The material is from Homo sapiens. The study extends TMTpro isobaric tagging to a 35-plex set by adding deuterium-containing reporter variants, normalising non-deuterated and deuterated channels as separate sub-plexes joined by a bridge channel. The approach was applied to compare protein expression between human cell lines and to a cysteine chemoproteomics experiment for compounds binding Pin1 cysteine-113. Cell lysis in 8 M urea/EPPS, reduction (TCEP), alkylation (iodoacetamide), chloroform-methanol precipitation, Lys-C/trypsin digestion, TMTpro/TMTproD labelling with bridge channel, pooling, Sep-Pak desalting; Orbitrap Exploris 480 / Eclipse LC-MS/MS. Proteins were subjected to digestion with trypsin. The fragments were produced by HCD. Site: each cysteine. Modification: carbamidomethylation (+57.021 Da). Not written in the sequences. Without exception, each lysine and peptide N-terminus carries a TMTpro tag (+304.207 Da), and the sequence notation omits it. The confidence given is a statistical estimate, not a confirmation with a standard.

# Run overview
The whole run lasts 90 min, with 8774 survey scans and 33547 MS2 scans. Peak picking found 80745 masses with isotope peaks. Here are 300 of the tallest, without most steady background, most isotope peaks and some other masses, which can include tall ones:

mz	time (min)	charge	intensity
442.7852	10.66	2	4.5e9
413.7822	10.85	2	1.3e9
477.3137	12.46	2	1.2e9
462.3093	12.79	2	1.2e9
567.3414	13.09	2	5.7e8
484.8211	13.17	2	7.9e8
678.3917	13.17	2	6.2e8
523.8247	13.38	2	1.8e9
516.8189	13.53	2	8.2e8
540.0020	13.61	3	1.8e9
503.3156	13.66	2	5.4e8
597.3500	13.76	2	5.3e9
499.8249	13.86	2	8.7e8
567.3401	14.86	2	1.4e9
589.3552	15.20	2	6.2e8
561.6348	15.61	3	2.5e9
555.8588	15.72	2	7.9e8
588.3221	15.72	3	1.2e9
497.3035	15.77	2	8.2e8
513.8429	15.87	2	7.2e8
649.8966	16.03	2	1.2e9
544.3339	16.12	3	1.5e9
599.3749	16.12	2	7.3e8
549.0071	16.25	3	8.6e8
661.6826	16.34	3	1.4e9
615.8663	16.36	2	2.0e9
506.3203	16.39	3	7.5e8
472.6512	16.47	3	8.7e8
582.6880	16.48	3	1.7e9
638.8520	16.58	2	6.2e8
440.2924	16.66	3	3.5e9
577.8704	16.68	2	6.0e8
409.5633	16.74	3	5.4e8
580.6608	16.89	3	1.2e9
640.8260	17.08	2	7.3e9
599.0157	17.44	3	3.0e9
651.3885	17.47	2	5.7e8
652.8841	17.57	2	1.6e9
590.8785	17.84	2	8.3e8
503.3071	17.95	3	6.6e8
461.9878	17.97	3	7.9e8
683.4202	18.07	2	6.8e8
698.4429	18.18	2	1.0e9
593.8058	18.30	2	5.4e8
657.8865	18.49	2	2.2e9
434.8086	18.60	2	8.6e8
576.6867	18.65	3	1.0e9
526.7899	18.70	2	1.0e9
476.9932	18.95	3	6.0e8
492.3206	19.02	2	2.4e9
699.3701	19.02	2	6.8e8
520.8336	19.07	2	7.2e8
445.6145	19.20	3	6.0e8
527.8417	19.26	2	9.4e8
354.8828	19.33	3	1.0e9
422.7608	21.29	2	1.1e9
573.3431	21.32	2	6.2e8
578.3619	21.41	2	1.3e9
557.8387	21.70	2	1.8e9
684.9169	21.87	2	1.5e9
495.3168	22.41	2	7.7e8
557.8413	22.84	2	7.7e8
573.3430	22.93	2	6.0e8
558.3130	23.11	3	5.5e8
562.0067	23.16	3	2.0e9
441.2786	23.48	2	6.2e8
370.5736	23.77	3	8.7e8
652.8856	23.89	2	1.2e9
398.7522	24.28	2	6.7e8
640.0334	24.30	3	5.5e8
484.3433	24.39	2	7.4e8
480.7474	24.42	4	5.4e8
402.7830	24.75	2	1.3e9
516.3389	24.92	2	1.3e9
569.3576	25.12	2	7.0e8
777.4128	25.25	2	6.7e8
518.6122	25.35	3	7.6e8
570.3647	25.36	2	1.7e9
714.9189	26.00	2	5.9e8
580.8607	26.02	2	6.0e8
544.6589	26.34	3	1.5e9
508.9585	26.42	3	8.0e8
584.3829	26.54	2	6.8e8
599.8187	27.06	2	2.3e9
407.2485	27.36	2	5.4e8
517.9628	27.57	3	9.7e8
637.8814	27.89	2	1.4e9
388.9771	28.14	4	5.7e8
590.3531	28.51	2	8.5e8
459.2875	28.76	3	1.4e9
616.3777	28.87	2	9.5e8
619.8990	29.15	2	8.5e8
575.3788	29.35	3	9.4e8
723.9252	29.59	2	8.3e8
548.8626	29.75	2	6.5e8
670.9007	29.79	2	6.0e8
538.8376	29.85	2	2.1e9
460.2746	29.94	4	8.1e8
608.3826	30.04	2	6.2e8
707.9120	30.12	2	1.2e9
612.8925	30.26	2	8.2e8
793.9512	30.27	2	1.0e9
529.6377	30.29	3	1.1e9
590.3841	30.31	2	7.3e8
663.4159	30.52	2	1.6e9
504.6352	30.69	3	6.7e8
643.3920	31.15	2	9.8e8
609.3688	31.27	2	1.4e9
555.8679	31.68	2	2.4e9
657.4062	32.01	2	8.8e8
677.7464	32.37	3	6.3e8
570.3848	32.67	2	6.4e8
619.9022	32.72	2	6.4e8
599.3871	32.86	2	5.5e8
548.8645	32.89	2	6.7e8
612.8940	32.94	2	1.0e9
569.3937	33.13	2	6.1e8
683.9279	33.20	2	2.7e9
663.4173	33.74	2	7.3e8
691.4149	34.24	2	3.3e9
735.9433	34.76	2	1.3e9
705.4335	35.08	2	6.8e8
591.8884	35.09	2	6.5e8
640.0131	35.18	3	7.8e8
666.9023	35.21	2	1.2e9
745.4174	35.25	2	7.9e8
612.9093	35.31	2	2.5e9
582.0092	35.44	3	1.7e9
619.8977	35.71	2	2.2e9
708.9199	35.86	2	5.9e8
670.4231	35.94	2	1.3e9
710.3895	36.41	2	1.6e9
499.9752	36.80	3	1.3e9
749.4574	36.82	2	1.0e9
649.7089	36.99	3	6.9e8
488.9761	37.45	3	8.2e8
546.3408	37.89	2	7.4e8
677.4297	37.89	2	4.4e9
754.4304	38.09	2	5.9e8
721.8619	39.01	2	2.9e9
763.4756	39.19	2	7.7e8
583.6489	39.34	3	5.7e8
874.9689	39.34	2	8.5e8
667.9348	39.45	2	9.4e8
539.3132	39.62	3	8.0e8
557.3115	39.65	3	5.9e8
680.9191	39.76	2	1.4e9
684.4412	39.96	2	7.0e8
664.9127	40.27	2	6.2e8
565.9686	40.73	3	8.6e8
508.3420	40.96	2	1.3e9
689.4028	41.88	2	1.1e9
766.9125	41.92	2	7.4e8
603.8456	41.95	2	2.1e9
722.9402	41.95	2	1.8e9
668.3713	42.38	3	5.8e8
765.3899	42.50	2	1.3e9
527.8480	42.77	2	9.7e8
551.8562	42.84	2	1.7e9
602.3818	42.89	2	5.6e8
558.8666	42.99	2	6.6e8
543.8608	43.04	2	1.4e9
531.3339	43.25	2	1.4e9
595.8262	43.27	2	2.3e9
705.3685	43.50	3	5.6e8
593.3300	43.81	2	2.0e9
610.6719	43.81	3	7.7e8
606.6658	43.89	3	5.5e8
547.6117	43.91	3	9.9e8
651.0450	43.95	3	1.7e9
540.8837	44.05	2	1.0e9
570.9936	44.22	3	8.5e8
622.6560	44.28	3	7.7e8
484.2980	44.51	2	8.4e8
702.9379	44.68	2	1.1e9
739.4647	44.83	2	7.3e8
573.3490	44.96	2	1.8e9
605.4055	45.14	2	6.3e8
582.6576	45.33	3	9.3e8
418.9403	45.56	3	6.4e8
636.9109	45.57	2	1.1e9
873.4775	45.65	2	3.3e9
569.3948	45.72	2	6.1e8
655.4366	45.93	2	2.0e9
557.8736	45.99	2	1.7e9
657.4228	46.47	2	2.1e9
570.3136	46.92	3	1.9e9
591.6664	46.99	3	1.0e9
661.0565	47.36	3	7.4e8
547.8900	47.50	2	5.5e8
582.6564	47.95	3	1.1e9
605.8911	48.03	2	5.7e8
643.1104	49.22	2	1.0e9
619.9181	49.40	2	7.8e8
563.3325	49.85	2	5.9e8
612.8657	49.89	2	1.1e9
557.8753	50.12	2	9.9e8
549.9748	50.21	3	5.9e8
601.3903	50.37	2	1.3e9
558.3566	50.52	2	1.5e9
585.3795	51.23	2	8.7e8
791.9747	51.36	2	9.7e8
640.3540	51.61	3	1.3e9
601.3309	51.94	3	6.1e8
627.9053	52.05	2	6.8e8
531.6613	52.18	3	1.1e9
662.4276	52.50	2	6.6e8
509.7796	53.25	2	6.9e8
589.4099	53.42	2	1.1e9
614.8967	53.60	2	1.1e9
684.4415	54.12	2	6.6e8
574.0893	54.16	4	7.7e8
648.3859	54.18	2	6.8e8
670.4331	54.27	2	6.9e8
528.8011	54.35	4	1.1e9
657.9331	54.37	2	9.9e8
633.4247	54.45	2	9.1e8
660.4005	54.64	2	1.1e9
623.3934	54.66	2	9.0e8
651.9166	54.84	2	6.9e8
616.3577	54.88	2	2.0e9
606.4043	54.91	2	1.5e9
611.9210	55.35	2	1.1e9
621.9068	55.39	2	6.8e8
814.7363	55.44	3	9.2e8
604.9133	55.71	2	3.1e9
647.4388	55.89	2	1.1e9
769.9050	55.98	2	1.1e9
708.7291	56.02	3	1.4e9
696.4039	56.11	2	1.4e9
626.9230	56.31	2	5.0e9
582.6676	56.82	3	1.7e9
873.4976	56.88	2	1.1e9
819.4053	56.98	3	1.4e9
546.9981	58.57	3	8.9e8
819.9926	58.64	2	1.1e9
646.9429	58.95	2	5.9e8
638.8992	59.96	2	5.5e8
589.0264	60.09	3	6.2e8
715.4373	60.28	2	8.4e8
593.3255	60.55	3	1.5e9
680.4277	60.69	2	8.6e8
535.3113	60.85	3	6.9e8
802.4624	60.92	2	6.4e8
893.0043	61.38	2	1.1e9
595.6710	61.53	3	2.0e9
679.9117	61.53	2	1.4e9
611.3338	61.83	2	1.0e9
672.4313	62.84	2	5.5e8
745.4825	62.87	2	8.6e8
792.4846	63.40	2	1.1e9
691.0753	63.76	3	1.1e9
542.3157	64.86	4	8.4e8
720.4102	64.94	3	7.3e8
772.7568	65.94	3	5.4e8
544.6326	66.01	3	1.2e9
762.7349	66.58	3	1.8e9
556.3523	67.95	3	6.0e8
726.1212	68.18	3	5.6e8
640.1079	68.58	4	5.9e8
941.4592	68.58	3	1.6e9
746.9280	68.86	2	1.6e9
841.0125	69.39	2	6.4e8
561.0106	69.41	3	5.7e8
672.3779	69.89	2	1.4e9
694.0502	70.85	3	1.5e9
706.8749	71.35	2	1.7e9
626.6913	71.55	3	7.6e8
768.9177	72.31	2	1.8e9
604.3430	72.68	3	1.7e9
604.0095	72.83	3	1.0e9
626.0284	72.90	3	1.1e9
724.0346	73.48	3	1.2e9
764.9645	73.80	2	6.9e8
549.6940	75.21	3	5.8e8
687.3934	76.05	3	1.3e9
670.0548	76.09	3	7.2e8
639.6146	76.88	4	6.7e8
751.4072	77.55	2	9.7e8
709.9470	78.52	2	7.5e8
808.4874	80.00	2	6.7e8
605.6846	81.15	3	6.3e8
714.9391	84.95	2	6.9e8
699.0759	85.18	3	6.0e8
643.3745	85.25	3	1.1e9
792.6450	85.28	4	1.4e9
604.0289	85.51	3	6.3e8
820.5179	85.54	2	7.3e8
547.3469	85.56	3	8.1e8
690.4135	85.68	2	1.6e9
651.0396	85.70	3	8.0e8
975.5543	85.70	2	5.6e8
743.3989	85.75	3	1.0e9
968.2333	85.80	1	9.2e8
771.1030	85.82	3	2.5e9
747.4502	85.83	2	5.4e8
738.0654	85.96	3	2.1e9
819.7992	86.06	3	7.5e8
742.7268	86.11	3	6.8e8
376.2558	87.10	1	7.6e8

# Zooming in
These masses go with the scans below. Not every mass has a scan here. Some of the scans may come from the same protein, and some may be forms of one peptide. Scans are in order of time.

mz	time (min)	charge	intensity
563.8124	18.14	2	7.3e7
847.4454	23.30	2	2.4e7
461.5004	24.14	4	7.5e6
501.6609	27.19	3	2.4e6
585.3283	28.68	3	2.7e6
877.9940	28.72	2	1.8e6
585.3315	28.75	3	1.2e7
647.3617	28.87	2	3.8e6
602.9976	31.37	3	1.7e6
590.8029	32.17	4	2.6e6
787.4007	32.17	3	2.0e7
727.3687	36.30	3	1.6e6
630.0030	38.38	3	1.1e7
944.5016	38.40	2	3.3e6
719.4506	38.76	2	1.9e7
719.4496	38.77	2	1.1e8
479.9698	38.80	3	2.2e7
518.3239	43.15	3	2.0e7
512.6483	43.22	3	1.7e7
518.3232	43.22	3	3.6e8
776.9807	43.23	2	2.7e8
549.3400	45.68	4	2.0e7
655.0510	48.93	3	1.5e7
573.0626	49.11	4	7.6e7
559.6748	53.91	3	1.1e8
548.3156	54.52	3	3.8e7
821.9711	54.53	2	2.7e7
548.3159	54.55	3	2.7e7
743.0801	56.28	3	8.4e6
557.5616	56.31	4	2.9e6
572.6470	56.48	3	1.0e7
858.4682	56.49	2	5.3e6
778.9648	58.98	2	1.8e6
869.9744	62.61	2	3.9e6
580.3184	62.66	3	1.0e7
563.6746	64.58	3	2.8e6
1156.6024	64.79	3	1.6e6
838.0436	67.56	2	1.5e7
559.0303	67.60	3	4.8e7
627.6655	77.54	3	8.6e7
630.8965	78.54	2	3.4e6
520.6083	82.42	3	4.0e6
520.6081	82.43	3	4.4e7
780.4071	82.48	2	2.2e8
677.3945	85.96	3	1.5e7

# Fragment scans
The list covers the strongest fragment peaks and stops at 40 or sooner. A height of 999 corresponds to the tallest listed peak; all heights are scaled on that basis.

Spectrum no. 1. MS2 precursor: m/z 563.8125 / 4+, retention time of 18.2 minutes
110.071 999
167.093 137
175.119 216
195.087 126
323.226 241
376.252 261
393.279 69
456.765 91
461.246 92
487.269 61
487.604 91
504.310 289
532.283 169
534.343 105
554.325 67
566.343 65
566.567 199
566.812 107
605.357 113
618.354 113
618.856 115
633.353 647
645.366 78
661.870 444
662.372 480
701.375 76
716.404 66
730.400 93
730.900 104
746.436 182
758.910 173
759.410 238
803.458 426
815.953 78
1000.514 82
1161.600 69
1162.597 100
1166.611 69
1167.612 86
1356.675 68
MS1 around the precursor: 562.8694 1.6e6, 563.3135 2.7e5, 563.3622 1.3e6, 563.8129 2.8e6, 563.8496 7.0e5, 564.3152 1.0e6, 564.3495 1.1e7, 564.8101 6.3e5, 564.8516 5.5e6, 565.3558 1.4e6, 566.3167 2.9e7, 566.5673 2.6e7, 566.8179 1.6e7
Proposed sequence: AQERELLEAVDARYQR selected as M+1
How sure: long shot
Protein: Protein PML (PML, P29590), if the peptide is right
Annotation:
m/z 175.119: y1
m/z 376.252: b1
m/z 504.310: b2
m/z 633.353: b3
m/z 605.357: a3

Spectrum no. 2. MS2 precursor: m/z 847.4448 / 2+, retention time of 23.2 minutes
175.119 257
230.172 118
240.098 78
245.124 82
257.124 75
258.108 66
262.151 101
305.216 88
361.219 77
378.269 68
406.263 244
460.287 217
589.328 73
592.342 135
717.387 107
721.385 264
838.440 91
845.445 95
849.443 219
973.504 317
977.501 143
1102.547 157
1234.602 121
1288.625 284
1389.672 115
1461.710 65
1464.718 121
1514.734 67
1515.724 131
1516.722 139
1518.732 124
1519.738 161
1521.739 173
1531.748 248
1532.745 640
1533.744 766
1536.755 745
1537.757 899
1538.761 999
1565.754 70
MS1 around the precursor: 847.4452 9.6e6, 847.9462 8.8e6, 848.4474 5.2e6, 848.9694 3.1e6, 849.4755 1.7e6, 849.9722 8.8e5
Proposed sequence: TWEQQQEVVSR
How sure: near certain
Protein: Isoform 2 of Drebrin-like protein (DBNL, Q9UJU6-2) (or a close relative)
Annotation:
m/z 175.119: y1
m/z 262.151: y2
m/z 361.219: y3
m/z 460.287: y4
m/z 589.328: y5
m/z 717.387: y6
m/z 845.445: y7
m/z 973.504: y8
m/z 1102.547: y9
m/z 1288.625: y10
m/z 406.263: b1
m/z 592.342: b2
m/z 721.385: b3
m/z 849.443: b4
m/z 977.501: b5
m/z 1234.602: b7
m/z 245.124: y2-NH3
m/z 378.269: a1
m/z 838.440: precursor-H2O++
m/z 305.216: cleaved tag

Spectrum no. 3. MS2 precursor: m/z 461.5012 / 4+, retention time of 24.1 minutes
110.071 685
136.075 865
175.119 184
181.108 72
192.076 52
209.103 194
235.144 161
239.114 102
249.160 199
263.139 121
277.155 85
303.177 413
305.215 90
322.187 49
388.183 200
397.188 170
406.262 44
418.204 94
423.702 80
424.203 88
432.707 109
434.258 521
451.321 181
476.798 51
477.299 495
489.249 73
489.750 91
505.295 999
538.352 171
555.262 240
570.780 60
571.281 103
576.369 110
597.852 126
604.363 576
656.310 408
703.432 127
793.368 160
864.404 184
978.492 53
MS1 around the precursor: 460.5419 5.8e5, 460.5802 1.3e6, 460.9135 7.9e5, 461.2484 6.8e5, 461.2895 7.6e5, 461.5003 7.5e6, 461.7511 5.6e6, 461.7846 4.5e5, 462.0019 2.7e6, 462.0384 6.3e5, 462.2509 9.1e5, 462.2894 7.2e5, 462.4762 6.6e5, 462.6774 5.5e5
Proposed sequence: EAVVYLAHTHDGAR
How sure: near certain
Protein: Pumilio homolog 3 (PUM3, Q15397)
Annotation:
m/z 175.119: y1
m/z 303.177: y3
m/z 418.204: y4
m/z 555.262: y5
m/z 656.310: y6
m/z 793.368: y7
m/z 397.188: y7++
m/z 864.404: y8
m/z 432.707: y8++
m/z 489.249: y9++
m/z 570.780: y10++
m/z 434.258: b1
m/z 505.295: b2
m/z 604.363: b3
m/z 703.432: b4
m/z 388.183: y7-H2O++
m/z 423.702: y8-H2O++
m/z 406.262: a1
m/z 477.299: a2
m/z 576.369: a3
m/z 181.108: internal AH-CO
m/z 209.103: internal AH
m/z 235.144: internal VY-CO
m/z 239.114: internal HT
m/z 249.160: internal YL-CO
m/z 263.139: internal VY
m/z 277.155: internal YL
m/z 322.187: internal LAH
m/z 110.071: immonium H
m/z 136.075: immonium Y
m/z 305.215: cleaved tag
m/z 489.750: y9++ isotope

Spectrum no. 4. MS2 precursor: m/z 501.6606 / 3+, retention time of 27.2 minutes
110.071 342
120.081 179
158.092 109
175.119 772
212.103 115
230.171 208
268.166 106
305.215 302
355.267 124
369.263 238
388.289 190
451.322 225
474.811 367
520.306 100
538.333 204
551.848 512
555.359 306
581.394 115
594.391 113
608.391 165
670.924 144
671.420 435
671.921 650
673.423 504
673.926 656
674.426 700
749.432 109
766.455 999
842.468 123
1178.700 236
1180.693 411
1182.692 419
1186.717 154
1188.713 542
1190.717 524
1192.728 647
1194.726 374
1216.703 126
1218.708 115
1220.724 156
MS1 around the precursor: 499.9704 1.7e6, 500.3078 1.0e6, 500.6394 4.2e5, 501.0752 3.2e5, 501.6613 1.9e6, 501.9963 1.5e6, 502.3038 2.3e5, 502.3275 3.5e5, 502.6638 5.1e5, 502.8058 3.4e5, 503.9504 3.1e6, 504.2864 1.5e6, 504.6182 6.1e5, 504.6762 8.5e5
Proposed sequence: KPNPGLIR
How sure: near certain
Protein: SH3 domain-containing protein 19 (SH3D19, Q5HYK7)
Annotation:
m/z 175.119: y1
m/z 555.359: y5
m/z 766.455: y7
m/z 369.263: b1++
m/z 474.811: b3++
m/z 551.848: b5++
m/z 608.391: b6++
m/z 158.092: y1-NH3
m/z 538.333: y5-NH3
m/z 749.432: y7-NH3
m/z 268.166: internal PGL
m/z 305.215: cleaved tag

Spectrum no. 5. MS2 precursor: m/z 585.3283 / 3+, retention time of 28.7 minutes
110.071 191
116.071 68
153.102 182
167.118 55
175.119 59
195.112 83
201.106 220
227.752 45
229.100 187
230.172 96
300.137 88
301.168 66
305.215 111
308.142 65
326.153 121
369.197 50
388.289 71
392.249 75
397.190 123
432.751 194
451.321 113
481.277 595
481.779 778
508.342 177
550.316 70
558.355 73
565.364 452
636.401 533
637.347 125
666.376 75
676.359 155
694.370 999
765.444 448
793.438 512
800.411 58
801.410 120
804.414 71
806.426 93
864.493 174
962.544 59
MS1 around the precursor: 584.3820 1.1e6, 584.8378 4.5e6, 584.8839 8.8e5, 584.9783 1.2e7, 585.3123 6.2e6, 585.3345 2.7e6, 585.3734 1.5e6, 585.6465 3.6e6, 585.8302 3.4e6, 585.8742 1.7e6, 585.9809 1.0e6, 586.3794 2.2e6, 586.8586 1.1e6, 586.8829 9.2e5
Proposed sequence: SGTSGVPPMAGGK
How sure: near certain
Protein: Kinesin-like protein KIFC1 (KIFC1, Q9BW19)
Annotation:
m/z 451.321: y1
m/z 508.342: y2
m/z 565.364: y3
m/z 636.401: y4
m/z 864.493: y6
m/z 432.751: y6++
m/z 481.277: y7++
m/z 392.249: b1
m/z 550.316: b3
m/z 637.347: b4
m/z 694.370: b5
m/z 793.438: b6
m/z 676.359: b5-H2O
m/z 666.376: a5
m/z 765.444: a6
m/z 167.118: internal PP-CO
m/z 195.112: internal PP
m/z 201.106: internal PM-CO
m/z 229.100: internal PM
m/z 300.137: internal PMA
m/z 326.153: internal PPM
m/z 397.190: internal PPMA
m/z 305.215: cleaved tag

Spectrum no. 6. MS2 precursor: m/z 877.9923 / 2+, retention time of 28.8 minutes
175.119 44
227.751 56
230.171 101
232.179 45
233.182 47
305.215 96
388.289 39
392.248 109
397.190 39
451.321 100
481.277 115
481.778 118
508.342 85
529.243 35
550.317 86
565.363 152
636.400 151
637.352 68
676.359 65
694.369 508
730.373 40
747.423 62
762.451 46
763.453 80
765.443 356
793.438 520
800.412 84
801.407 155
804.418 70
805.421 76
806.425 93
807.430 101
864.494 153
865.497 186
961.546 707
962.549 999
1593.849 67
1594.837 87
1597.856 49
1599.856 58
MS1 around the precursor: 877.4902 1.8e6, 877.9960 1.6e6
Proposed sequence: SGTSGVPPMAGGK selected as M+1
How sure: near certain
Protein: Kinesin-like protein KIFC1 (KIFC1, Q9BW19)
Annotation:
m/z 451.321: y1
m/z 508.342: y2
m/z 565.363: y3
m/z 636.400: y4
m/z 864.494: y6
m/z 961.546: y7
m/z 481.277: y7++
m/z 392.248: b1
m/z 550.317: b3
m/z 637.352: b4
m/z 694.369: b5
m/z 793.438: b6
m/z 676.359: b5-H2O
m/z 765.443: a6
m/z 397.190: internal PPMA
m/z 305.215: cleaved tag
m/z 481.778: y7++ isotope
m/z 865.497: y6 isotope
m/z 962.549: y7 isotope

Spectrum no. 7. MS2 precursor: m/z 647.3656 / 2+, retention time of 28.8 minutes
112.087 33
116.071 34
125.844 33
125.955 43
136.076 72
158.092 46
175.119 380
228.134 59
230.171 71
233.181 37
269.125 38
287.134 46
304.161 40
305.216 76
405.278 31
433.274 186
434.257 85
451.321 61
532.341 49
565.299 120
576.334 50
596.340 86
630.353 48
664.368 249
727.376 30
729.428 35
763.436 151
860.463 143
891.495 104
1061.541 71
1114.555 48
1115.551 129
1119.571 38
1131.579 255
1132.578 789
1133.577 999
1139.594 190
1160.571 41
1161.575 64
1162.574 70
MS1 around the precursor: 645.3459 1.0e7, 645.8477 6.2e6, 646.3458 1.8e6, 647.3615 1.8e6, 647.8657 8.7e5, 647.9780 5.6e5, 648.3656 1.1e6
Proposed sequence: EMVVQVER
How sure: very likely
Protein: A-kinase anchor protein 12 (AKAP12, Q02952)
Annotation:
m/z 175.119: y1
m/z 304.161: y2
m/z 630.353: y5
m/z 729.428: y6
m/z 860.463: y7
m/z 434.257: b1
m/z 565.299: b2
m/z 664.368: b3
m/z 763.436: b4
m/z 891.495: b5
m/z 158.092: y1-NH3
m/z 287.134: y2-NH3
m/z 112.087: immonium R-NH3
m/z 305.216: cleaved tag

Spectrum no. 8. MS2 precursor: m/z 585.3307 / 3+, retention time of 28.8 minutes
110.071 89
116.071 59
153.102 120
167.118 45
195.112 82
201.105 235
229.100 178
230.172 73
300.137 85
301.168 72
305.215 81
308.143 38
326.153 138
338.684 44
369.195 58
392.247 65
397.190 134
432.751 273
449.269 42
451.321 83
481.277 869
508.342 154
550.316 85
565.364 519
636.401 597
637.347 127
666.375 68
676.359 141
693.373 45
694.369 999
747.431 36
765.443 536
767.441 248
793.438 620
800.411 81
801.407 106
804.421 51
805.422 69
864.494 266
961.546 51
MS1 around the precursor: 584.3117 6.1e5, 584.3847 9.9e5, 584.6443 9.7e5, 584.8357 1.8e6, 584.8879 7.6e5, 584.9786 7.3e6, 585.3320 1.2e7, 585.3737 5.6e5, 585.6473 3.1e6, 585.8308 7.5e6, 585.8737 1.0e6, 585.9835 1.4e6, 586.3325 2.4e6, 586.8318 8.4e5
Same precursor as scan 5 and at about the same time. Shared peaks include that scan's b6, y1, y2, y3, y4, y6, y6++ and y7++.
Proposed sequence: SGTSGVPPMAGGK
How sure: near certain
Protein: Kinesin-like protein KIFC1 (KIFC1, Q9BW19)
Annotation:
m/z 451.321: y1
m/z 508.342: y2
m/z 565.364: y3
m/z 636.401: y4
m/z 767.441: y5
m/z 864.494: y6
m/z 432.751: y6++
m/z 961.546: y7
m/z 481.277: y7++
m/z 392.247: b1
m/z 449.269: b2
m/z 550.316: b3
m/z 637.347: b4
m/z 694.369: b5
m/z 793.438: b6
m/z 676.359: b5-H2O
m/z 666.375: a5
m/z 765.443: a6
m/z 167.118: internal PP-CO
m/z 195.112: internal PP
m/z 201.105: internal PM-CO
m/z 229.100: internal PM
m/z 300.137: internal PMA
m/z 326.153: internal PPM
m/z 397.190: internal PPMA
m/z 305.215: cleaved tag

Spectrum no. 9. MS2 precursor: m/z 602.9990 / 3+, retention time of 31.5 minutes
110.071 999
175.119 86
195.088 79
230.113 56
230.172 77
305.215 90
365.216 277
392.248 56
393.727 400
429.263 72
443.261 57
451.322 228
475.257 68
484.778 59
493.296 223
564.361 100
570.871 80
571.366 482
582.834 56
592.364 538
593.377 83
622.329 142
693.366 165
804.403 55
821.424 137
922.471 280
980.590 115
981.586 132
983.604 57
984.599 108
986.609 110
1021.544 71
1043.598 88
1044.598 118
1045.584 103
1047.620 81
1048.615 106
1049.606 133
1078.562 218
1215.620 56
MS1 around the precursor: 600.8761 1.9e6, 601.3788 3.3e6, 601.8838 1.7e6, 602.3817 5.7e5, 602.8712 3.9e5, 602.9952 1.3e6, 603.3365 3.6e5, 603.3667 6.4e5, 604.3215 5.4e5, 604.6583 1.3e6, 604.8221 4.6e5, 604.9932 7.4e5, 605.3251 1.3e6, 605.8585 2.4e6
Proposed sequence: STVHGVTQAFAAASR
How sure: near certain
Protein: Required for excision 1-B domain-containing protein (REX1BD, Q96EN9)
Annotation:
m/z 175.119: y1
m/z 475.257: y5
m/z 622.329: y6
m/z 693.366: y7
m/z 821.424: y8
m/z 922.471: y9
m/z 1021.544: y10
m/z 1078.562: y11
m/z 1215.620: y12
m/z 392.248: b1
m/z 493.296: b2
m/z 592.364: b3
m/z 365.216: b4++
m/z 393.727: b5++
m/z 443.261: b6++
m/z 804.403: y8-NH3
m/z 484.778: b7-H2O++
m/z 564.361: a3
m/z 195.088: internal HG
m/z 230.113: internal TQ
m/z 110.071: immonium H
m/z 305.215: cleaved tag

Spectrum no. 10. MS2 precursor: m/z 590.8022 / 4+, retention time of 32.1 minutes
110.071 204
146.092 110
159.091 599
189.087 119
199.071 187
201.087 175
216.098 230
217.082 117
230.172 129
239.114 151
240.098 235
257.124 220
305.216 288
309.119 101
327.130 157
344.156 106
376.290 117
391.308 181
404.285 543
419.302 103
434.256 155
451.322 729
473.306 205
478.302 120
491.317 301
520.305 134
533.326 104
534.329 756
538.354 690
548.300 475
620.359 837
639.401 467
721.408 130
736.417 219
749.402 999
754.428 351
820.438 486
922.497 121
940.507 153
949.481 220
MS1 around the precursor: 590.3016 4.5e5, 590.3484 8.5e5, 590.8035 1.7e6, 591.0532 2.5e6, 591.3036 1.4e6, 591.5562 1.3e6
Proposed sequence: VSEEAESQQQWDTSK
How sure: near certain
Protein: Spectrin beta chain, non-erythrocytic 1 (SPTBN1, Q01082)
Annotation:
m/z 451.322: y1
m/z 538.354: y2
m/z 639.401: y3
m/z 754.428: y4
m/z 940.507: y5
m/z 404.285: b1
m/z 491.317: b2
m/z 620.359: b3
m/z 749.402: b4
m/z 820.438: b5
m/z 949.481: b6
m/z 736.417: y4-H2O
m/z 922.497: y5-H2O
m/z 473.306: b2-H2O
m/z 376.290: a1
m/z 721.408: a4
m/z 189.087: internal TS
m/z 199.071: internal SE-H2O
m/z 201.087: internal EA
m/z 216.098: internal SQ
m/z 217.082: internal SE
m/z 257.124: internal QQ
m/z 344.156: internal SQQ
m/z 159.091: immonium W
m/z 305.216: cleaved tag

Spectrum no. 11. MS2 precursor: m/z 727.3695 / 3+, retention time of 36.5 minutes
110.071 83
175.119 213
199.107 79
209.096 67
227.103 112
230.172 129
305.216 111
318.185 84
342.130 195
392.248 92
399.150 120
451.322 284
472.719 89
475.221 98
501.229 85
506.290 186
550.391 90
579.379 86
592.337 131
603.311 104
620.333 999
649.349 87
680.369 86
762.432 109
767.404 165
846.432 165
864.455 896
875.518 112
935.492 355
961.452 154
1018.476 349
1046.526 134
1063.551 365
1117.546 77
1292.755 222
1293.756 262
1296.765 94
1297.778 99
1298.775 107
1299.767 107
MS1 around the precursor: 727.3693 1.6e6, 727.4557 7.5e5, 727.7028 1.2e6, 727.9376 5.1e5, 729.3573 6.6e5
Proposed sequence: SNNPEDGVQAPSSTAVFR
How sure: near certain
Protein: Tetratricopeptide repeat protein 28 (TTC28, Q96AY4)
Annotation:
m/z 175.119: y1
m/z 680.369: y6
m/z 767.404: y7
m/z 864.455: y8
m/z 935.492: y9
m/z 1063.551: y10
m/z 392.248: b1
m/z 506.290: b2
m/z 620.333: b3
m/z 846.432: b5
m/z 961.452: b6
m/z 1018.476: b7
m/z 1117.546: b8
m/z 1046.526: y10-NH3
m/z 603.311: b3-NH3
m/z 592.337: a3
m/z 199.107: internal PE-CO
m/z 227.103: internal PE
m/z 342.130: internal PED
m/z 399.150: internal PEDG
m/z 305.216: cleaved tag

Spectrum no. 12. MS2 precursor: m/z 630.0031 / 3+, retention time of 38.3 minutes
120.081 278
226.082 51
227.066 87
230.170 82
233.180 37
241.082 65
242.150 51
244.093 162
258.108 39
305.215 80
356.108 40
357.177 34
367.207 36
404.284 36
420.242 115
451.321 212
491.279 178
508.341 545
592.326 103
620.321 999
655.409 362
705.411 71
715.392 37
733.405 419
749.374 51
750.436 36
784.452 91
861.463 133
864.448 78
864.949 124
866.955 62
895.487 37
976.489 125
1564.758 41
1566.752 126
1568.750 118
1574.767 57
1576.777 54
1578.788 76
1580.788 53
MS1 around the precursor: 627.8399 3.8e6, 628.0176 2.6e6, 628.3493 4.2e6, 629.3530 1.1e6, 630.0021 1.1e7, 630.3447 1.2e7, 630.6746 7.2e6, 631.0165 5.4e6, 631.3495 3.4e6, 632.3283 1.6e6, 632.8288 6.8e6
Proposed sequence: DAELQDQEFGK
How sure: near certain
Protein: 182 kDa tankyrase-1-binding protein (TNKS1BP1, Q9C0C2)
Annotation:
m/z 451.321: y1
m/z 508.341: y2
m/z 655.409: y3
m/z 784.452: y4
m/z 420.242: b1
m/z 491.279: b2
m/z 620.321: b3
m/z 733.405: b4
m/z 861.463: b5
m/z 976.489: b6
m/z 895.487: y5-NH3
m/z 715.392: b4-H2O
m/z 592.326: a3
m/z 705.411: a4
m/z 242.150: internal LQ
m/z 244.093: internal QD
m/z 258.108: internal QE
m/z 357.177: internal LQD
m/z 120.081: immonium F
m/z 305.215: cleaved tag

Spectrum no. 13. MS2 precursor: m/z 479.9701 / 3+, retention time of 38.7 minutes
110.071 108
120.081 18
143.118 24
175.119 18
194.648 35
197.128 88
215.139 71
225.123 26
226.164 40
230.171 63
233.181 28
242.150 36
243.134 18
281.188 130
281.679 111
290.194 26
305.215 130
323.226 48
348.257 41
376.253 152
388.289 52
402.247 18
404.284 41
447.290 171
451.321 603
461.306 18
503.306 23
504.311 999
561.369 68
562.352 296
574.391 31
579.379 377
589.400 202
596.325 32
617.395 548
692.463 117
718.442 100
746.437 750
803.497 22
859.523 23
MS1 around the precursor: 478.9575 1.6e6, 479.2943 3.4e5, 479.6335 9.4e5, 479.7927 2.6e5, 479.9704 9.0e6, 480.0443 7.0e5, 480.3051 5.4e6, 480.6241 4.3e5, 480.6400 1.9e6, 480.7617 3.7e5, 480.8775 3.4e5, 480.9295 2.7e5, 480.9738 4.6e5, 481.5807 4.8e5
Proposed sequence: AAGIEIQK
How sure: near certain
Protein: Cell division cycle 5-like protein (CDC5L, Q99459)
Annotation:
m/z 451.321: y1
m/z 226.164: y1++
m/z 579.379: y2
m/z 290.194: y2++
m/z 692.463: y3
m/z 376.253: b1
m/z 447.290: b2
m/z 504.311: b3
m/z 617.395: b4
m/z 746.437: b5
m/z 859.523: b6
m/z 561.369: y2-H2O
m/z 562.352: y2-NH3
m/z 281.679: y2-NH3++
m/z 803.497: y4-H2O
m/z 402.247: y4-H2O++
m/z 348.257: a1
m/z 589.400: a4
m/z 718.442: a5
m/z 215.139: internal IE-CO
m/z 225.123: internal IE-H2O
m/z 242.150: internal IQ
m/z 243.134: internal IE
m/z 305.215: cleaved tag

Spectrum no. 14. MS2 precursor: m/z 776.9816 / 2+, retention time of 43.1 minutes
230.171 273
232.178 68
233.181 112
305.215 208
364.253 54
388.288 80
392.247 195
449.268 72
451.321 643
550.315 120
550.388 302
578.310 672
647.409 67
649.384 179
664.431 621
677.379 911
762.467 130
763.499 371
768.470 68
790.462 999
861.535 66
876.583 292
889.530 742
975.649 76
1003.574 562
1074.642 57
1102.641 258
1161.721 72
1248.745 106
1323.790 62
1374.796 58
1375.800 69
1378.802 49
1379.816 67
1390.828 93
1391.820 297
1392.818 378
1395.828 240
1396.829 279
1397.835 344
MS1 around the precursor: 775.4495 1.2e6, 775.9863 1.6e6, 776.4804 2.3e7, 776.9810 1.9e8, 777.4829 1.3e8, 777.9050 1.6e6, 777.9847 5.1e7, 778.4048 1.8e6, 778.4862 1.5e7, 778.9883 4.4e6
Proposed sequence: SGEVLVNVK
How sure: near certain
Protein: Eukaryotic translation initiation factor 3 subunit I (EIF3I, Q13347)
Annotation:
m/z 451.321: y1
m/z 550.388: y2
m/z 664.431: y3
m/z 763.499: y4
m/z 876.583: y5
m/z 975.649: y6
m/z 1161.721: y8
m/z 392.247: b1
m/z 449.268: b2
m/z 578.310: b3
m/z 677.379: b4
m/z 790.462: b5
m/z 889.530: b6
m/z 1003.574: b7
m/z 1102.641: b8
m/z 647.409: y3-NH3
m/z 364.253: a1
m/z 550.315: a3
m/z 649.384: a4
m/z 762.467: a5
m/z 861.535: a6
m/z 1074.642: a8
m/z 768.470: precursor-NH3++
m/z 305.215: cleaved tag

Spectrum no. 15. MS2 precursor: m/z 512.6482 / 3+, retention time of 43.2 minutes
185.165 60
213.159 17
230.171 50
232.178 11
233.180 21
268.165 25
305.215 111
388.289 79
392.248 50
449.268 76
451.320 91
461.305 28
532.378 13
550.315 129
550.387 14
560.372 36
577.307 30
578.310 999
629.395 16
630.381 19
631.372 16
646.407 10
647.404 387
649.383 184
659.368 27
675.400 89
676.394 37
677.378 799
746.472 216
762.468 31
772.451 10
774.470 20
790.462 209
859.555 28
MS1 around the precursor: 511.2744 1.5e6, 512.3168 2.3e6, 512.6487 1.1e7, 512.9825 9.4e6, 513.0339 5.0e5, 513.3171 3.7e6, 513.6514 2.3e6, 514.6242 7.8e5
Relative to scan 14, the neutral mass is about 17.03 Da lighter. The peaks in common include that scan's b1, b2, b3, b4, b5, y1 and y2. Moved by the same mass: that scan's y3 to 647.404, y4 to 746.472, y5 to 859.555.
Proposed sequence: SGEVLVN[Ammonia-loss]VK
How sure: likely
Protein: Eukaryotic translation initiation factor 3 subunit I (EIF3I, Q13347), if the peptide is right
Annotation:
m/z 451.320: y1
m/z 550.387: y2
m/z 647.404: y3
m/z 746.472: y4
m/z 859.555: y5
m/z 392.248: b1
m/z 449.268: b2
m/z 578.310: b3
m/z 677.378: b4
m/z 790.462: b5
m/z 532.378: y2-H2O
m/z 629.395: y3-H2O
m/z 630.381: y3-NH3
m/z 659.368: b4-H2O
m/z 772.451: b5-H2O
m/z 550.315: a3
m/z 649.383: a4
m/z 762.468: a5
m/z 185.165: internal VL-CO
m/z 213.159: internal VL
m/z 305.215: cleaved tag

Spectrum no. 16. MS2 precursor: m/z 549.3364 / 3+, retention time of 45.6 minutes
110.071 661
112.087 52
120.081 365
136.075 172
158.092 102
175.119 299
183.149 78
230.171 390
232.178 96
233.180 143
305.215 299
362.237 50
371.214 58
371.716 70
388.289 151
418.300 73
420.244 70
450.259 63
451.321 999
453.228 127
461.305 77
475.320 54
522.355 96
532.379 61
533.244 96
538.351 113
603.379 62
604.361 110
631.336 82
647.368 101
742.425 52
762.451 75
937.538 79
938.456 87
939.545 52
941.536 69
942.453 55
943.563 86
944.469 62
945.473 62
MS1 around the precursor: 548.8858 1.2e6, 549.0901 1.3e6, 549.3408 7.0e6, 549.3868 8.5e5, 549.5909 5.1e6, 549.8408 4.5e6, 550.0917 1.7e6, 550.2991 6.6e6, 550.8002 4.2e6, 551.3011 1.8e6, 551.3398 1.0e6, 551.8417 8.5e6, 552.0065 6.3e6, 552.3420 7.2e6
Proposed sequence: none found

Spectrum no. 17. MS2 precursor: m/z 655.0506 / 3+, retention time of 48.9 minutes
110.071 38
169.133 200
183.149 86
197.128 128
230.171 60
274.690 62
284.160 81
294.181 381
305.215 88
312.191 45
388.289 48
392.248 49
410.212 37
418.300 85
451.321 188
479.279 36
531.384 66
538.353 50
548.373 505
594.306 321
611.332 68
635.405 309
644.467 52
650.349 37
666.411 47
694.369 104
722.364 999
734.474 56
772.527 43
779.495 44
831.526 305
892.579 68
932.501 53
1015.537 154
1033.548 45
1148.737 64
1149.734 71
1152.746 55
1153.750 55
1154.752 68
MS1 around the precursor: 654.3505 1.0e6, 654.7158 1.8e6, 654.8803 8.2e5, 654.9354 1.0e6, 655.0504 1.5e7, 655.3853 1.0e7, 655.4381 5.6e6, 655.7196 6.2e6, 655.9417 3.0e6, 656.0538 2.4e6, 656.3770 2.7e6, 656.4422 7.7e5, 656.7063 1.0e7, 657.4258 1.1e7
Proposed sequence: SSDQPLTVPVSPK
How sure: near certain
Protein: Targeting protein for Xklp2 (TPX2, Q9ULW0)
Annotation:
m/z 451.321: y1
m/z 548.373: y2
m/z 274.690: y2++
m/z 635.405: y3
m/z 734.474: y4
m/z 831.526: y5
m/z 392.248: b1
m/z 479.279: b2
m/z 594.306: b3
m/z 722.364: b4
m/z 932.501: b6
m/z 1033.548: b7
m/z 1015.537: b7-H2O
m/z 694.369: a4
m/z 169.133: internal VP-CO
m/z 197.128: internal VP
m/z 284.160: internal PVS
m/z 294.181: internal PLT-H2O
m/z 312.191: internal PLT
m/z 305.215: cleaved tag

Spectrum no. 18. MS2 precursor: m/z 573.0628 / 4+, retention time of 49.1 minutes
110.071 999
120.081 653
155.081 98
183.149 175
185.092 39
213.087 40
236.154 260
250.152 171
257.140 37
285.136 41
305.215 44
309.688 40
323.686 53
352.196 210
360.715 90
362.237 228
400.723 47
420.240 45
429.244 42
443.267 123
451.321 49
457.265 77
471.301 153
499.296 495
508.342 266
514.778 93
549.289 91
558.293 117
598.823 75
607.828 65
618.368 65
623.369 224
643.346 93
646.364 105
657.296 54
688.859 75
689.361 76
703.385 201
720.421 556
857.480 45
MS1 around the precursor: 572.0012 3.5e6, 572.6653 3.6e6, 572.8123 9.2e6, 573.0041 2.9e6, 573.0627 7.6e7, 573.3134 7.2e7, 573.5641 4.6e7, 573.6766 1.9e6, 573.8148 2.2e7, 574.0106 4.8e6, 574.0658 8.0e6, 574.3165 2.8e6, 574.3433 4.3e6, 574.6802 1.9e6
Proposed sequence: GHFGPIN[Deamidated]SVAFHPDGK
How sure: near certain
Protein: Eukaryotic translation initiation factor 3 subunit I (EIF3I, Q13347)
Annotation:
m/z 451.321: y1
m/z 508.342: y2
m/z 623.369: y3
m/z 720.421: y4
m/z 360.715: y4++
m/z 857.480: y5
m/z 429.244: y5++
m/z 688.859: y10++
m/z 362.237: b1
m/z 499.296: b2
m/z 250.152: b2++
m/z 646.364: b3
m/z 323.686: b3++
m/z 703.385: b4
m/z 352.196: b4++
m/z 400.723: b5++
m/z 457.265: b6++
m/z 514.778: b7++
m/z 558.293: b8++
m/z 607.828: b9++
m/z 643.346: b10++
m/z 420.240: y5-H2O++
m/z 549.289: b8-H2O++
m/z 598.823: b9-H2O++
m/z 471.301: a2
m/z 618.368: a3
m/z 155.081: internal GP
m/z 185.092: internal PD-CO
m/z 213.087: internal PD
m/z 257.140: internal HF-CO
m/z 285.136: internal HF
m/z 110.071: immonium H
m/z 120.081: immonium F
m/z 305.215: cleaved tag
m/z 689.361: y10++ isotope

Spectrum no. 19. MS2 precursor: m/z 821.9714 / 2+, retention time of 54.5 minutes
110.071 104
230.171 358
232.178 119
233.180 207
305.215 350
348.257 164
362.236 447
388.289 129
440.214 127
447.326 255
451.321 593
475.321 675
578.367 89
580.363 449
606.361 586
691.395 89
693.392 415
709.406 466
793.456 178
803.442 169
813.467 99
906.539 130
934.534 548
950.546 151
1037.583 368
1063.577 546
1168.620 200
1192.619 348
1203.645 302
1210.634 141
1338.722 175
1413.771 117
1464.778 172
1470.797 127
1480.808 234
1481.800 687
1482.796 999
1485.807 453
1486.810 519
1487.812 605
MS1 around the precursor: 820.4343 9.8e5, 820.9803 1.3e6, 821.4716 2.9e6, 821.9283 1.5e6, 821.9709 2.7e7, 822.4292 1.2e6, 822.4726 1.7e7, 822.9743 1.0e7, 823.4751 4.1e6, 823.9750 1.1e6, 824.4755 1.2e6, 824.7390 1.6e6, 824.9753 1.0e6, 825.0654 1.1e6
Proposed sequence: GLMSQLEEK
How sure: near certain
Protein: Kinesin-like protein KIFC1 (KIFC1, Q9BW19)
Annotation:
m/z 451.321: y1
m/z 580.363: y2
m/z 709.406: y3
m/z 950.546: y5
m/z 1037.583: y6
m/z 1168.620: y7
m/z 362.236: b1
m/z 475.321: b2
m/z 606.361: b3
m/z 693.392: b4
m/z 934.534: b6
m/z 1063.577: b7
m/z 1192.619: b8
m/z 691.395: y3-H2O
m/z 803.442: b5-H2O
m/z 447.326: a2
m/z 578.367: a3
m/z 906.539: a6
m/z 305.215: cleaved tag

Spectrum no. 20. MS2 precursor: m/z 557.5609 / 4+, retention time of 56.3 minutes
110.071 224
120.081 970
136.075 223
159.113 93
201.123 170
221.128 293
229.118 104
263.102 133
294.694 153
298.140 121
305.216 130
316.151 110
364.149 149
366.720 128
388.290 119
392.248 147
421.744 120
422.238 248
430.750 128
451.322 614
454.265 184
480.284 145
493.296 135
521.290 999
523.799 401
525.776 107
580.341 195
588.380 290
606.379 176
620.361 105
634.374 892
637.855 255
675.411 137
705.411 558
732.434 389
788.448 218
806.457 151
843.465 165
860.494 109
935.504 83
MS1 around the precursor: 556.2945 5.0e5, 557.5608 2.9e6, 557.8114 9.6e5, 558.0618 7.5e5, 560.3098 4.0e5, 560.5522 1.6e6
Proposed sequence: SELATFDLSVQGSHK
How sure: near certain
Protein: Synergin gamma (SYNRG, Q9UMZ2)
Annotation:
m/z 451.322: y1
m/z 588.380: y2
m/z 294.694: y2++
m/z 675.411: y3
m/z 732.434: y4
m/z 366.720: y4++
m/z 860.494: y5
m/z 430.750: y5++
m/z 480.284: y6++
m/z 523.799: y7++
m/z 580.341: y8++
m/z 637.855: y9++
m/z 392.248: b1
m/z 521.290: b2
m/z 634.374: b3
m/z 705.411: b4
m/z 806.457: b5
m/z 843.465: y5-NH3
m/z 421.744: y5-H2O++
m/z 422.238: y5-NH3++
m/z 788.448: b5-H2O
m/z 493.296: a2
m/z 606.379: a3
m/z 201.123: internal LS
m/z 229.118: internal DL
m/z 263.102: internal FD
m/z 298.140: internal DLS-H2O
m/z 316.151: internal DLS
m/z 364.149: internal TFD
m/z 110.071: immonium H
m/z 120.081: immonium F
m/z 305.216: cleaved tag

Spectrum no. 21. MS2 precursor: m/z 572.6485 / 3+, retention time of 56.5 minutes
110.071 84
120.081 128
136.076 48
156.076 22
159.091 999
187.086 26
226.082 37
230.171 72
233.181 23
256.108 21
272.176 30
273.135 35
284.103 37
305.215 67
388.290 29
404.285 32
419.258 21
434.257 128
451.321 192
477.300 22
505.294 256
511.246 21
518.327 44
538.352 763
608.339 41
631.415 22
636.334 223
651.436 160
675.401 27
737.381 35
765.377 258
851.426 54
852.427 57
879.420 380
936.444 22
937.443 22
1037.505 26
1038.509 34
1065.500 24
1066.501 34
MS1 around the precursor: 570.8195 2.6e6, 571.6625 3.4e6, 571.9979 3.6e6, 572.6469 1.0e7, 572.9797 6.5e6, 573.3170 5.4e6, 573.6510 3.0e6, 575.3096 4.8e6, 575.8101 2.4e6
Proposed sequence: EAMENWISK
How sure: near certain
Protein: WD repeat, SAM and U-box domain-containing protein 1 (WDSUB1, Q8N9V3)
Annotation:
m/z 451.321: y1
m/z 538.352: y2
m/z 651.436: y3
m/z 419.258: y4++
m/z 434.257: b1
m/z 505.294: b2
m/z 636.334: b3
m/z 765.377: b4
m/z 879.420: b5
m/z 1065.500: b6
m/z 477.300: a2
m/z 608.339: a3
m/z 737.381: a4
m/z 851.426: a5
m/z 1037.505: a6
m/z 159.091: immonium W
m/z 305.215: cleaved tag
m/z 852.427: a5 isotope
m/z 1038.509: a6 isotope

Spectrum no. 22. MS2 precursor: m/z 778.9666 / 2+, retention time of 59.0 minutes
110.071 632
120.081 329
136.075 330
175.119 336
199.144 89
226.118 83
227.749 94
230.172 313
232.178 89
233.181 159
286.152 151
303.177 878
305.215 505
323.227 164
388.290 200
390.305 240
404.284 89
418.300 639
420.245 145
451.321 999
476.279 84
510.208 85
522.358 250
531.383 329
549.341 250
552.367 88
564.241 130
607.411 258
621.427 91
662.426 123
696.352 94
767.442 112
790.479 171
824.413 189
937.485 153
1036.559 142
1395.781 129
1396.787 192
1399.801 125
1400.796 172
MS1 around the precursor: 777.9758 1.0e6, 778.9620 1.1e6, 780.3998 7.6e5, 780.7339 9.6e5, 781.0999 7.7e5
Proposed sequence: LMLQMNAK
How sure: very likely
Protein: M-phase phosphoprotein 6 (MPHOSPH6, Q99547)
Annotation:
m/z 451.321: y1
m/z 522.358: y2
m/z 767.442: y4
m/z 418.300: b1
m/z 549.341: b2
m/z 662.426: b3
m/z 790.479: b4
m/z 390.305: a1
m/z 305.215: cleaved tag
Likely also present: DFEQLVAK, charge 2, m/z 779.46; its peaks: y3 621.427, b3 696.352, b4 824.413, b6 1036.559

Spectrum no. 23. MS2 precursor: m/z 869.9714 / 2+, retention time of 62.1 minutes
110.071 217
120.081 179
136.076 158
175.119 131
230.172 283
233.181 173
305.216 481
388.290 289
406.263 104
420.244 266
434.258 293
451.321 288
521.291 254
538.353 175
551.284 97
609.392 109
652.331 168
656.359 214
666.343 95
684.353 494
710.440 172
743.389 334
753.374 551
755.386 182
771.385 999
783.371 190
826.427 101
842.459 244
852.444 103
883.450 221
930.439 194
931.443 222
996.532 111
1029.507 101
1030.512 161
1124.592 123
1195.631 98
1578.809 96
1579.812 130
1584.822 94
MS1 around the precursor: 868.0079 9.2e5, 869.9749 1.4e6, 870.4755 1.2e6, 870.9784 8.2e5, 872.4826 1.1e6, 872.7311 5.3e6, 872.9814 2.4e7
Proposed sequence: DMTMFVTASK
How sure: near certain
Protein: Eukaryotic translation initiation factor 3 subunit I (EIF3I, Q13347)
Annotation:
m/z 451.321: y1
m/z 538.353: y2
m/z 609.392: y3
m/z 710.440: y4
m/z 420.244: b1
m/z 551.284: b2
m/z 652.331: b3
m/z 783.371: b4
m/z 930.439: b5
m/z 1029.507: b6
m/z 120.081: immonium F
m/z 305.216: cleaved tag
m/z 931.443: b5 isotope

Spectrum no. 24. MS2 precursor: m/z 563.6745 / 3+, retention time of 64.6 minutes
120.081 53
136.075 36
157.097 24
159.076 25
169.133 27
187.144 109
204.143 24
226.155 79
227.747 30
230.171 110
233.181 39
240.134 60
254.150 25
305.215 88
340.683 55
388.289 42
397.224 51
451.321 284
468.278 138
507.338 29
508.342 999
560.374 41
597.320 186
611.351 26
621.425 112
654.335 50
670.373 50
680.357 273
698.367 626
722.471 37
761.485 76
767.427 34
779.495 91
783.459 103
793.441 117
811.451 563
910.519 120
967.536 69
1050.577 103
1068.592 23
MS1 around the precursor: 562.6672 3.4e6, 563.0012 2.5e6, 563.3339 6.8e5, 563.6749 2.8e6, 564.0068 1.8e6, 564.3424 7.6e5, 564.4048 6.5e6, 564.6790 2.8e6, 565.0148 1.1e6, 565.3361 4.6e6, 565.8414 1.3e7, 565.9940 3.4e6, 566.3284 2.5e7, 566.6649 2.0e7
Proposed sequence: YETLVGTIGK
How sure: near certain
Protein: M-phase phosphoprotein 6 (MPHOSPH6, Q99547)
Annotation:
m/z 451.321: y1
m/z 508.342: y2
m/z 621.425: y3
m/z 722.471: y4
m/z 779.495: y5
m/z 468.278: b1
m/z 597.320: b2
m/z 698.367: b3
m/z 811.451: b4
m/z 910.519: b5
m/z 967.536: b6
m/z 1068.592: b7
m/z 761.485: y5-H2O
m/z 680.357: b3-H2O
m/z 793.441: b4-H2O
m/z 1050.577: b7-H2O
m/z 670.373: a3
m/z 783.459: a4
m/z 157.097: internal VG
m/z 159.076: internal GT
m/z 136.075: immonium Y
m/z 305.215: cleaved tag

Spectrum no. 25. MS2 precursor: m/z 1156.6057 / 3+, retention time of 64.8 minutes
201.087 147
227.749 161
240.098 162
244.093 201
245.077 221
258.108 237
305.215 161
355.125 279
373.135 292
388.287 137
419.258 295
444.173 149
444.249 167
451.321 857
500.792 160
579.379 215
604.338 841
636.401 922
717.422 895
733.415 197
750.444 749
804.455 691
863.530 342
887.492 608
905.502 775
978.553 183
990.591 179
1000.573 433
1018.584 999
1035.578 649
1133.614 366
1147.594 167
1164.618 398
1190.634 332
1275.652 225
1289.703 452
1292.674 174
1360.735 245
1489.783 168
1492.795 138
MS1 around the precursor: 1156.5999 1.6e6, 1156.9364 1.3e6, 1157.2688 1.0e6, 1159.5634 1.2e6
Proposed sequence: NGQLSTIN[Deamidated]GVAEQDELSLQEGDLNGQK selected as M+1
How sure: very likely
Protein: A-kinase anchor protein 12 (AKAP12, Q02952)
Annotation:
m/z 451.321: y1
m/z 579.379: y2
m/z 636.401: y3
m/z 750.444: y4
m/z 863.530: y5
m/z 978.553: y6
m/z 1035.578: y7
m/z 1164.618: y8
m/z 1292.674: y9
m/z 1492.795: y11
m/z 419.258: b1
m/z 604.338: b3
m/z 717.422: b4
m/z 804.455: b5
m/z 905.502: b6
m/z 1018.584: b7
m/z 1133.614: b8
m/z 1190.634: b9
m/z 1289.703: b10
m/z 1360.735: b11
m/z 1489.783: b12
m/z 733.415: y4-NH3
m/z 1147.594: y8-NH3
m/z 1275.652: y9-NH3
m/z 887.492: b6-H2O
m/z 1000.573: b7-H2O
m/z 990.591: a7
m/z 201.087: internal AE
m/z 240.098: internal EQ-H2O
m/z 244.093: internal QD
m/z 245.077: internal DE
m/z 258.108: internal EQ
m/z 355.125: internal EQD-H2O
m/z 373.135: internal EQD
m/z 444.173: internal AEQD
m/z 305.215: cleaved tag

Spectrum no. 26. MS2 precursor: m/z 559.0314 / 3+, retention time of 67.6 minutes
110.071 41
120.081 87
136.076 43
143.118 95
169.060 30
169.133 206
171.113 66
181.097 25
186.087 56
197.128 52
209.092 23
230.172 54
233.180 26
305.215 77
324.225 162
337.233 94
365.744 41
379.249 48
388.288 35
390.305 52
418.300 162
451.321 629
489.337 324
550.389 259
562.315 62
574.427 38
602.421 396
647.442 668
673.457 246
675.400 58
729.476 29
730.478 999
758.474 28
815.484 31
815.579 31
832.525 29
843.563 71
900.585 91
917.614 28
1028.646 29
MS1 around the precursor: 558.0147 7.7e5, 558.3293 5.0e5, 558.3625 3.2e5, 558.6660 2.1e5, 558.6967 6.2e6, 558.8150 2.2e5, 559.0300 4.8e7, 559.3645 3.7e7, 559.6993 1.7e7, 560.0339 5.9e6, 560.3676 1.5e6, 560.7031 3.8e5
Proposed sequence: LALAGIGQPVK
How sure: near certain
Protein: Targeting protein for Xklp2 (TPX2, Q9ULW0)
Annotation:
m/z 451.321: y1
m/z 550.389: y2
m/z 647.442: y3
m/z 324.225: y3++
m/z 832.525: y5
m/z 418.300: b1
m/z 489.337: b2
m/z 602.421: b3
m/z 673.457: b4
m/z 730.478: b5
m/z 843.563: b6
m/z 900.585: b7
m/z 1028.646: b8
m/z 758.474: y4-NH3
m/z 390.305: a1
m/z 574.427: a3
m/z 143.118: internal GI-CO
m/z 169.133: internal PV-CO
m/z 171.113: internal GI
m/z 186.087: internal GQ
m/z 197.128: internal PV
m/z 305.215: cleaved tag

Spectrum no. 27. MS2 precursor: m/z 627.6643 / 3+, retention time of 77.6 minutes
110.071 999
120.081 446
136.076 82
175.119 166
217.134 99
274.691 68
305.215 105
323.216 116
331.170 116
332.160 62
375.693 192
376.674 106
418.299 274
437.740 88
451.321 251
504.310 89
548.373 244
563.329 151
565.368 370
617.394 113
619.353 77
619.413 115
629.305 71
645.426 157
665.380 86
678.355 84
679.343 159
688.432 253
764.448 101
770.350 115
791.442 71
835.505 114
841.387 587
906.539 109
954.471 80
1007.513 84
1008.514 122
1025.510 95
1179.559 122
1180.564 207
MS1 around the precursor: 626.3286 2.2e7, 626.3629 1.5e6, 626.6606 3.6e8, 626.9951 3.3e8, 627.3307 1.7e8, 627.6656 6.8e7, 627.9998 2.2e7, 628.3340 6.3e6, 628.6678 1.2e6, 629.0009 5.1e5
Proposed sequence: RGSPGDSPEENK
How sure: very likely
Protein: Myosin light chain kinase 3 (MYLK3, Q32MK0)
Annotation:
m/z 451.321: y1
m/z 565.368: y2
m/z 1007.513: y6
m/z 1179.559: y8
m/z 437.740: b6++
m/z 305.215: cleaved tag

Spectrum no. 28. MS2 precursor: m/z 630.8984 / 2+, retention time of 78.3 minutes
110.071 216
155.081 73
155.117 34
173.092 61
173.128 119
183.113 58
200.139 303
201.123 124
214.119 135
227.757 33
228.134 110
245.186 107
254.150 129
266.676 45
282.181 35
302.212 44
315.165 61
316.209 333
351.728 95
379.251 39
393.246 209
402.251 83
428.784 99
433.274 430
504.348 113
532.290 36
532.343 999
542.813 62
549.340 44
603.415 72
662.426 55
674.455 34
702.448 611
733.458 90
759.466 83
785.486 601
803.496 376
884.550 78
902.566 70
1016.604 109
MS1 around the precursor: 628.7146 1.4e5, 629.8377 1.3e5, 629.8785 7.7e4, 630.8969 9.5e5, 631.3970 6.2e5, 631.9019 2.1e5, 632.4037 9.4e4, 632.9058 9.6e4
Proposed sequence: QVVATVNLL
How sure: very likely
Protein: Torsin-4A (TOR4A, Q9NXH8)
Annotation:
m/z 245.186: y2
m/z 433.274: b1
m/z 532.343: b2
m/z 702.448: b4
m/z 803.496: b5
m/z 902.566: b6
m/z 1016.604: b7
m/z 785.486: b5-H2O
m/z 884.550: b6-H2O
m/z 504.348: a2
m/z 603.415: a3
m/z 674.455: a4
m/z 155.081: internal AT-H2O
m/z 173.092: internal AT
m/z 173.128: internal TV-CO
m/z 183.113: internal TV-H2O
m/z 200.139: internal NL-CO
m/z 201.123: internal TV
m/z 214.119: internal VN
m/z 228.134: internal NL
m/z 315.165: internal TVN

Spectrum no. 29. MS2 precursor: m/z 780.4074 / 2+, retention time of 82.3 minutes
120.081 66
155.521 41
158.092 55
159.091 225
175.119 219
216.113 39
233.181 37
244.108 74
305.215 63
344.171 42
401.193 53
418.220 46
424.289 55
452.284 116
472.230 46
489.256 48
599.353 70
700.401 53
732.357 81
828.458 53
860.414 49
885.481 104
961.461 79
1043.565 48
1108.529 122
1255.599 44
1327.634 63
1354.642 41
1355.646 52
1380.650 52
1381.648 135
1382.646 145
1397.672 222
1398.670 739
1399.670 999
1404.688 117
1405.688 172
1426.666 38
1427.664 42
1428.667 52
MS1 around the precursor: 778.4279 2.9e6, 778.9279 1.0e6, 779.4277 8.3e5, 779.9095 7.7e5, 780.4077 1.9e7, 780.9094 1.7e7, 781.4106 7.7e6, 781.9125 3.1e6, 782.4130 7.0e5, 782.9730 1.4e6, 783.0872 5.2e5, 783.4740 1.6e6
Proposed sequence: FFTQGWAGWR
How sure: near certain
Protein: A-kinase anchor protein 12 (AKAP12, Q02952)
Annotation:
m/z 175.119: y1
m/z 418.220: y3
m/z 489.256: y4
m/z 732.357: y6
m/z 860.414: y7
m/z 961.461: y8
m/z 1108.529: y9
m/z 452.284: b1
m/z 599.353: b2
m/z 700.401: b3
m/z 828.458: b4
m/z 885.481: b5
m/z 158.092: y1-NH3
m/z 344.171: y2-NH3
m/z 401.193: y3-NH3
m/z 472.230: y4-NH3
m/z 424.289: a1
m/z 120.081: immonium F
m/z 159.091: immonium W
m/z 305.215: cleaved tag

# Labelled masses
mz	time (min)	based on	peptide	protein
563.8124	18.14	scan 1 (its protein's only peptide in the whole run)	AQERELLEAVDARYQR selected as M+1 (only a guess)	PML, if the peptide is right (rests on one peptide)
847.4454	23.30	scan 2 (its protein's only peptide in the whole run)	TWEQQQEVVSR	DBNL (or a close relative) (rests on one peptide)
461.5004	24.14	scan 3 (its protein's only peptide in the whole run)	EAVVYLAHTHDGAR	PUM3 (rests on one peptide)
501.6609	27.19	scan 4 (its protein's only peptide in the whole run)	KPNPGLIR	SH3D19 (rests on one peptide)
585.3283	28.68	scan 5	SGTSGVPPMAGGK	KIFC1
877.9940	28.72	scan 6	SGTSGVPPMAGGK selected as M+1	KIFC1
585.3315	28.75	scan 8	SGTSGVPPMAGGK	KIFC1
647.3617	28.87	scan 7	EMVVQVER	AKAP12
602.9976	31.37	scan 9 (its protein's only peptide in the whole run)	STVHGVTQAFAAASR	REX1BD (rests on one peptide)
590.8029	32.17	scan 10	VSEEAESQQQWDTSK	SPTBN1
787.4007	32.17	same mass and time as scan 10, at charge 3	VSEEAESQQQWDTSK	SPTBN1
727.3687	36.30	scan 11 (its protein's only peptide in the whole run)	SNNPEDGVQAPSSTAVFR	TTC28 (rests on one peptide)
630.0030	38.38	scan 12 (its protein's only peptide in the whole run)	DAELQDQEFGK	TNKS1BP1 (rests on one peptide)
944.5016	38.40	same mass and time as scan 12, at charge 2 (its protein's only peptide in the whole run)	DAELQDQEFGK	TNKS1BP1 (rests on one peptide)
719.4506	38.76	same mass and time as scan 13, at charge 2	AAGIEIQK	CDC5L
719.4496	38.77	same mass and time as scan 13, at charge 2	AAGIEIQK	CDC5L
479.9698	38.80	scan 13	AAGIEIQK	CDC5L
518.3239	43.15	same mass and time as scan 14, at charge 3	SGEVLVNVK	EIF3I
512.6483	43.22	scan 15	SGEVLVN[Ammonia-loss]VK (uncertain)	EIF3I, if the peptide is right
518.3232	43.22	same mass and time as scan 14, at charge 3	SGEVLVNVK	EIF3I
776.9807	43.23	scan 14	SGEVLVNVK	EIF3I
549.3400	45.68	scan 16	no label	-
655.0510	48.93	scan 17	SSDQPLTVPVSPK	TPX2
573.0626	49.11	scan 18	GHFGPIN[Deamidated]SVAFHPDGK	EIF3I
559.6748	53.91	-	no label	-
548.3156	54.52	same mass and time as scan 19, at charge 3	GLMSQLEEK	KIFC1
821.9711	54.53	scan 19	GLMSQLEEK	KIFC1
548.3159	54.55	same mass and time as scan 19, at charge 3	GLMSQLEEK	KIFC1
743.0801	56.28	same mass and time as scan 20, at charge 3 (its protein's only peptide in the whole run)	SELATFDLSVQGSHK	SYNRG (rests on one peptide)
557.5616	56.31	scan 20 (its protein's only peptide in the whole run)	SELATFDLSVQGSHK	SYNRG (rests on one peptide)
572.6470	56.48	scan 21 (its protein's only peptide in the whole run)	EAMENWISK	WDSUB1 (rests on one peptide)
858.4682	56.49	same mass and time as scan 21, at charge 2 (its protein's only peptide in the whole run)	EAMENWISK	WDSUB1 (rests on one peptide)
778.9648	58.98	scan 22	LMLQMNAK	MPHOSPH6
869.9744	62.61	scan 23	DMTMFVTASK	EIF3I
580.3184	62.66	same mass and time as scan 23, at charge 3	DMTMFVTASK	EIF3I
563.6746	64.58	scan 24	YETLVGTIGK	MPHOSPH6
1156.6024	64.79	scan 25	NGQLSTIN[Deamidated]GVAEQDELSLQEGDLNGQK selected as M+1	AKAP12
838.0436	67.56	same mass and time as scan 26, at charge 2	LALAGIGQPVK	TPX2
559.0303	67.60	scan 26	LALAGIGQPVK	TPX2
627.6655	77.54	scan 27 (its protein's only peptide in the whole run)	RGSPGDSPEENK	MYLK3 (rests on one peptide)
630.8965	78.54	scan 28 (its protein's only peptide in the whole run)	QVVATVNLL	TOR4A (rests on one peptide)
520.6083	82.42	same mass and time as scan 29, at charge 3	FFTQGWAGWR	AKAP12
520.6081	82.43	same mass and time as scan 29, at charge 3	FFTQGWAGWR	AKAP12
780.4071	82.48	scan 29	FFTQGWAGWR	AKAP12
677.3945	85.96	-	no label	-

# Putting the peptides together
- Scans 5, 6, 8 and 19: 2 peptides of Kinesin-like protein KIFC1 (KIFC1, Q9BW19). These scans cover residues 117-129 and 243-251 of its 673 residues.
- Scans 7, 25 and 29: 3 peptides of A-kinase anchor protein 12 (AKAP12, Q02952). These scans cover residues 59-85, 299-308 and 1336-1343 of its 1782 residues.
- Scans 14, 18 and 23: 3 peptides of Eukaryotic translation initiation factor 3 subunit I (EIF3I, Q13347). These scans cover residues 177-185, 199-208 and 283-298 of its 325 residues. Scan 15 may belong here too.
- Scans 17 and 26: 2 peptides of Targeting protein for Xklp2 (TPX2, Q9ULW0). These scans cover residues 238-248 and 728-740 of its 747 residues.
- Scans 22 and 24: 2 peptides of M-phase phosphoprotein 6 (MPHOSPH6, Q99547). These scans cover residues 87-94 and 118-127 of its 160 residues.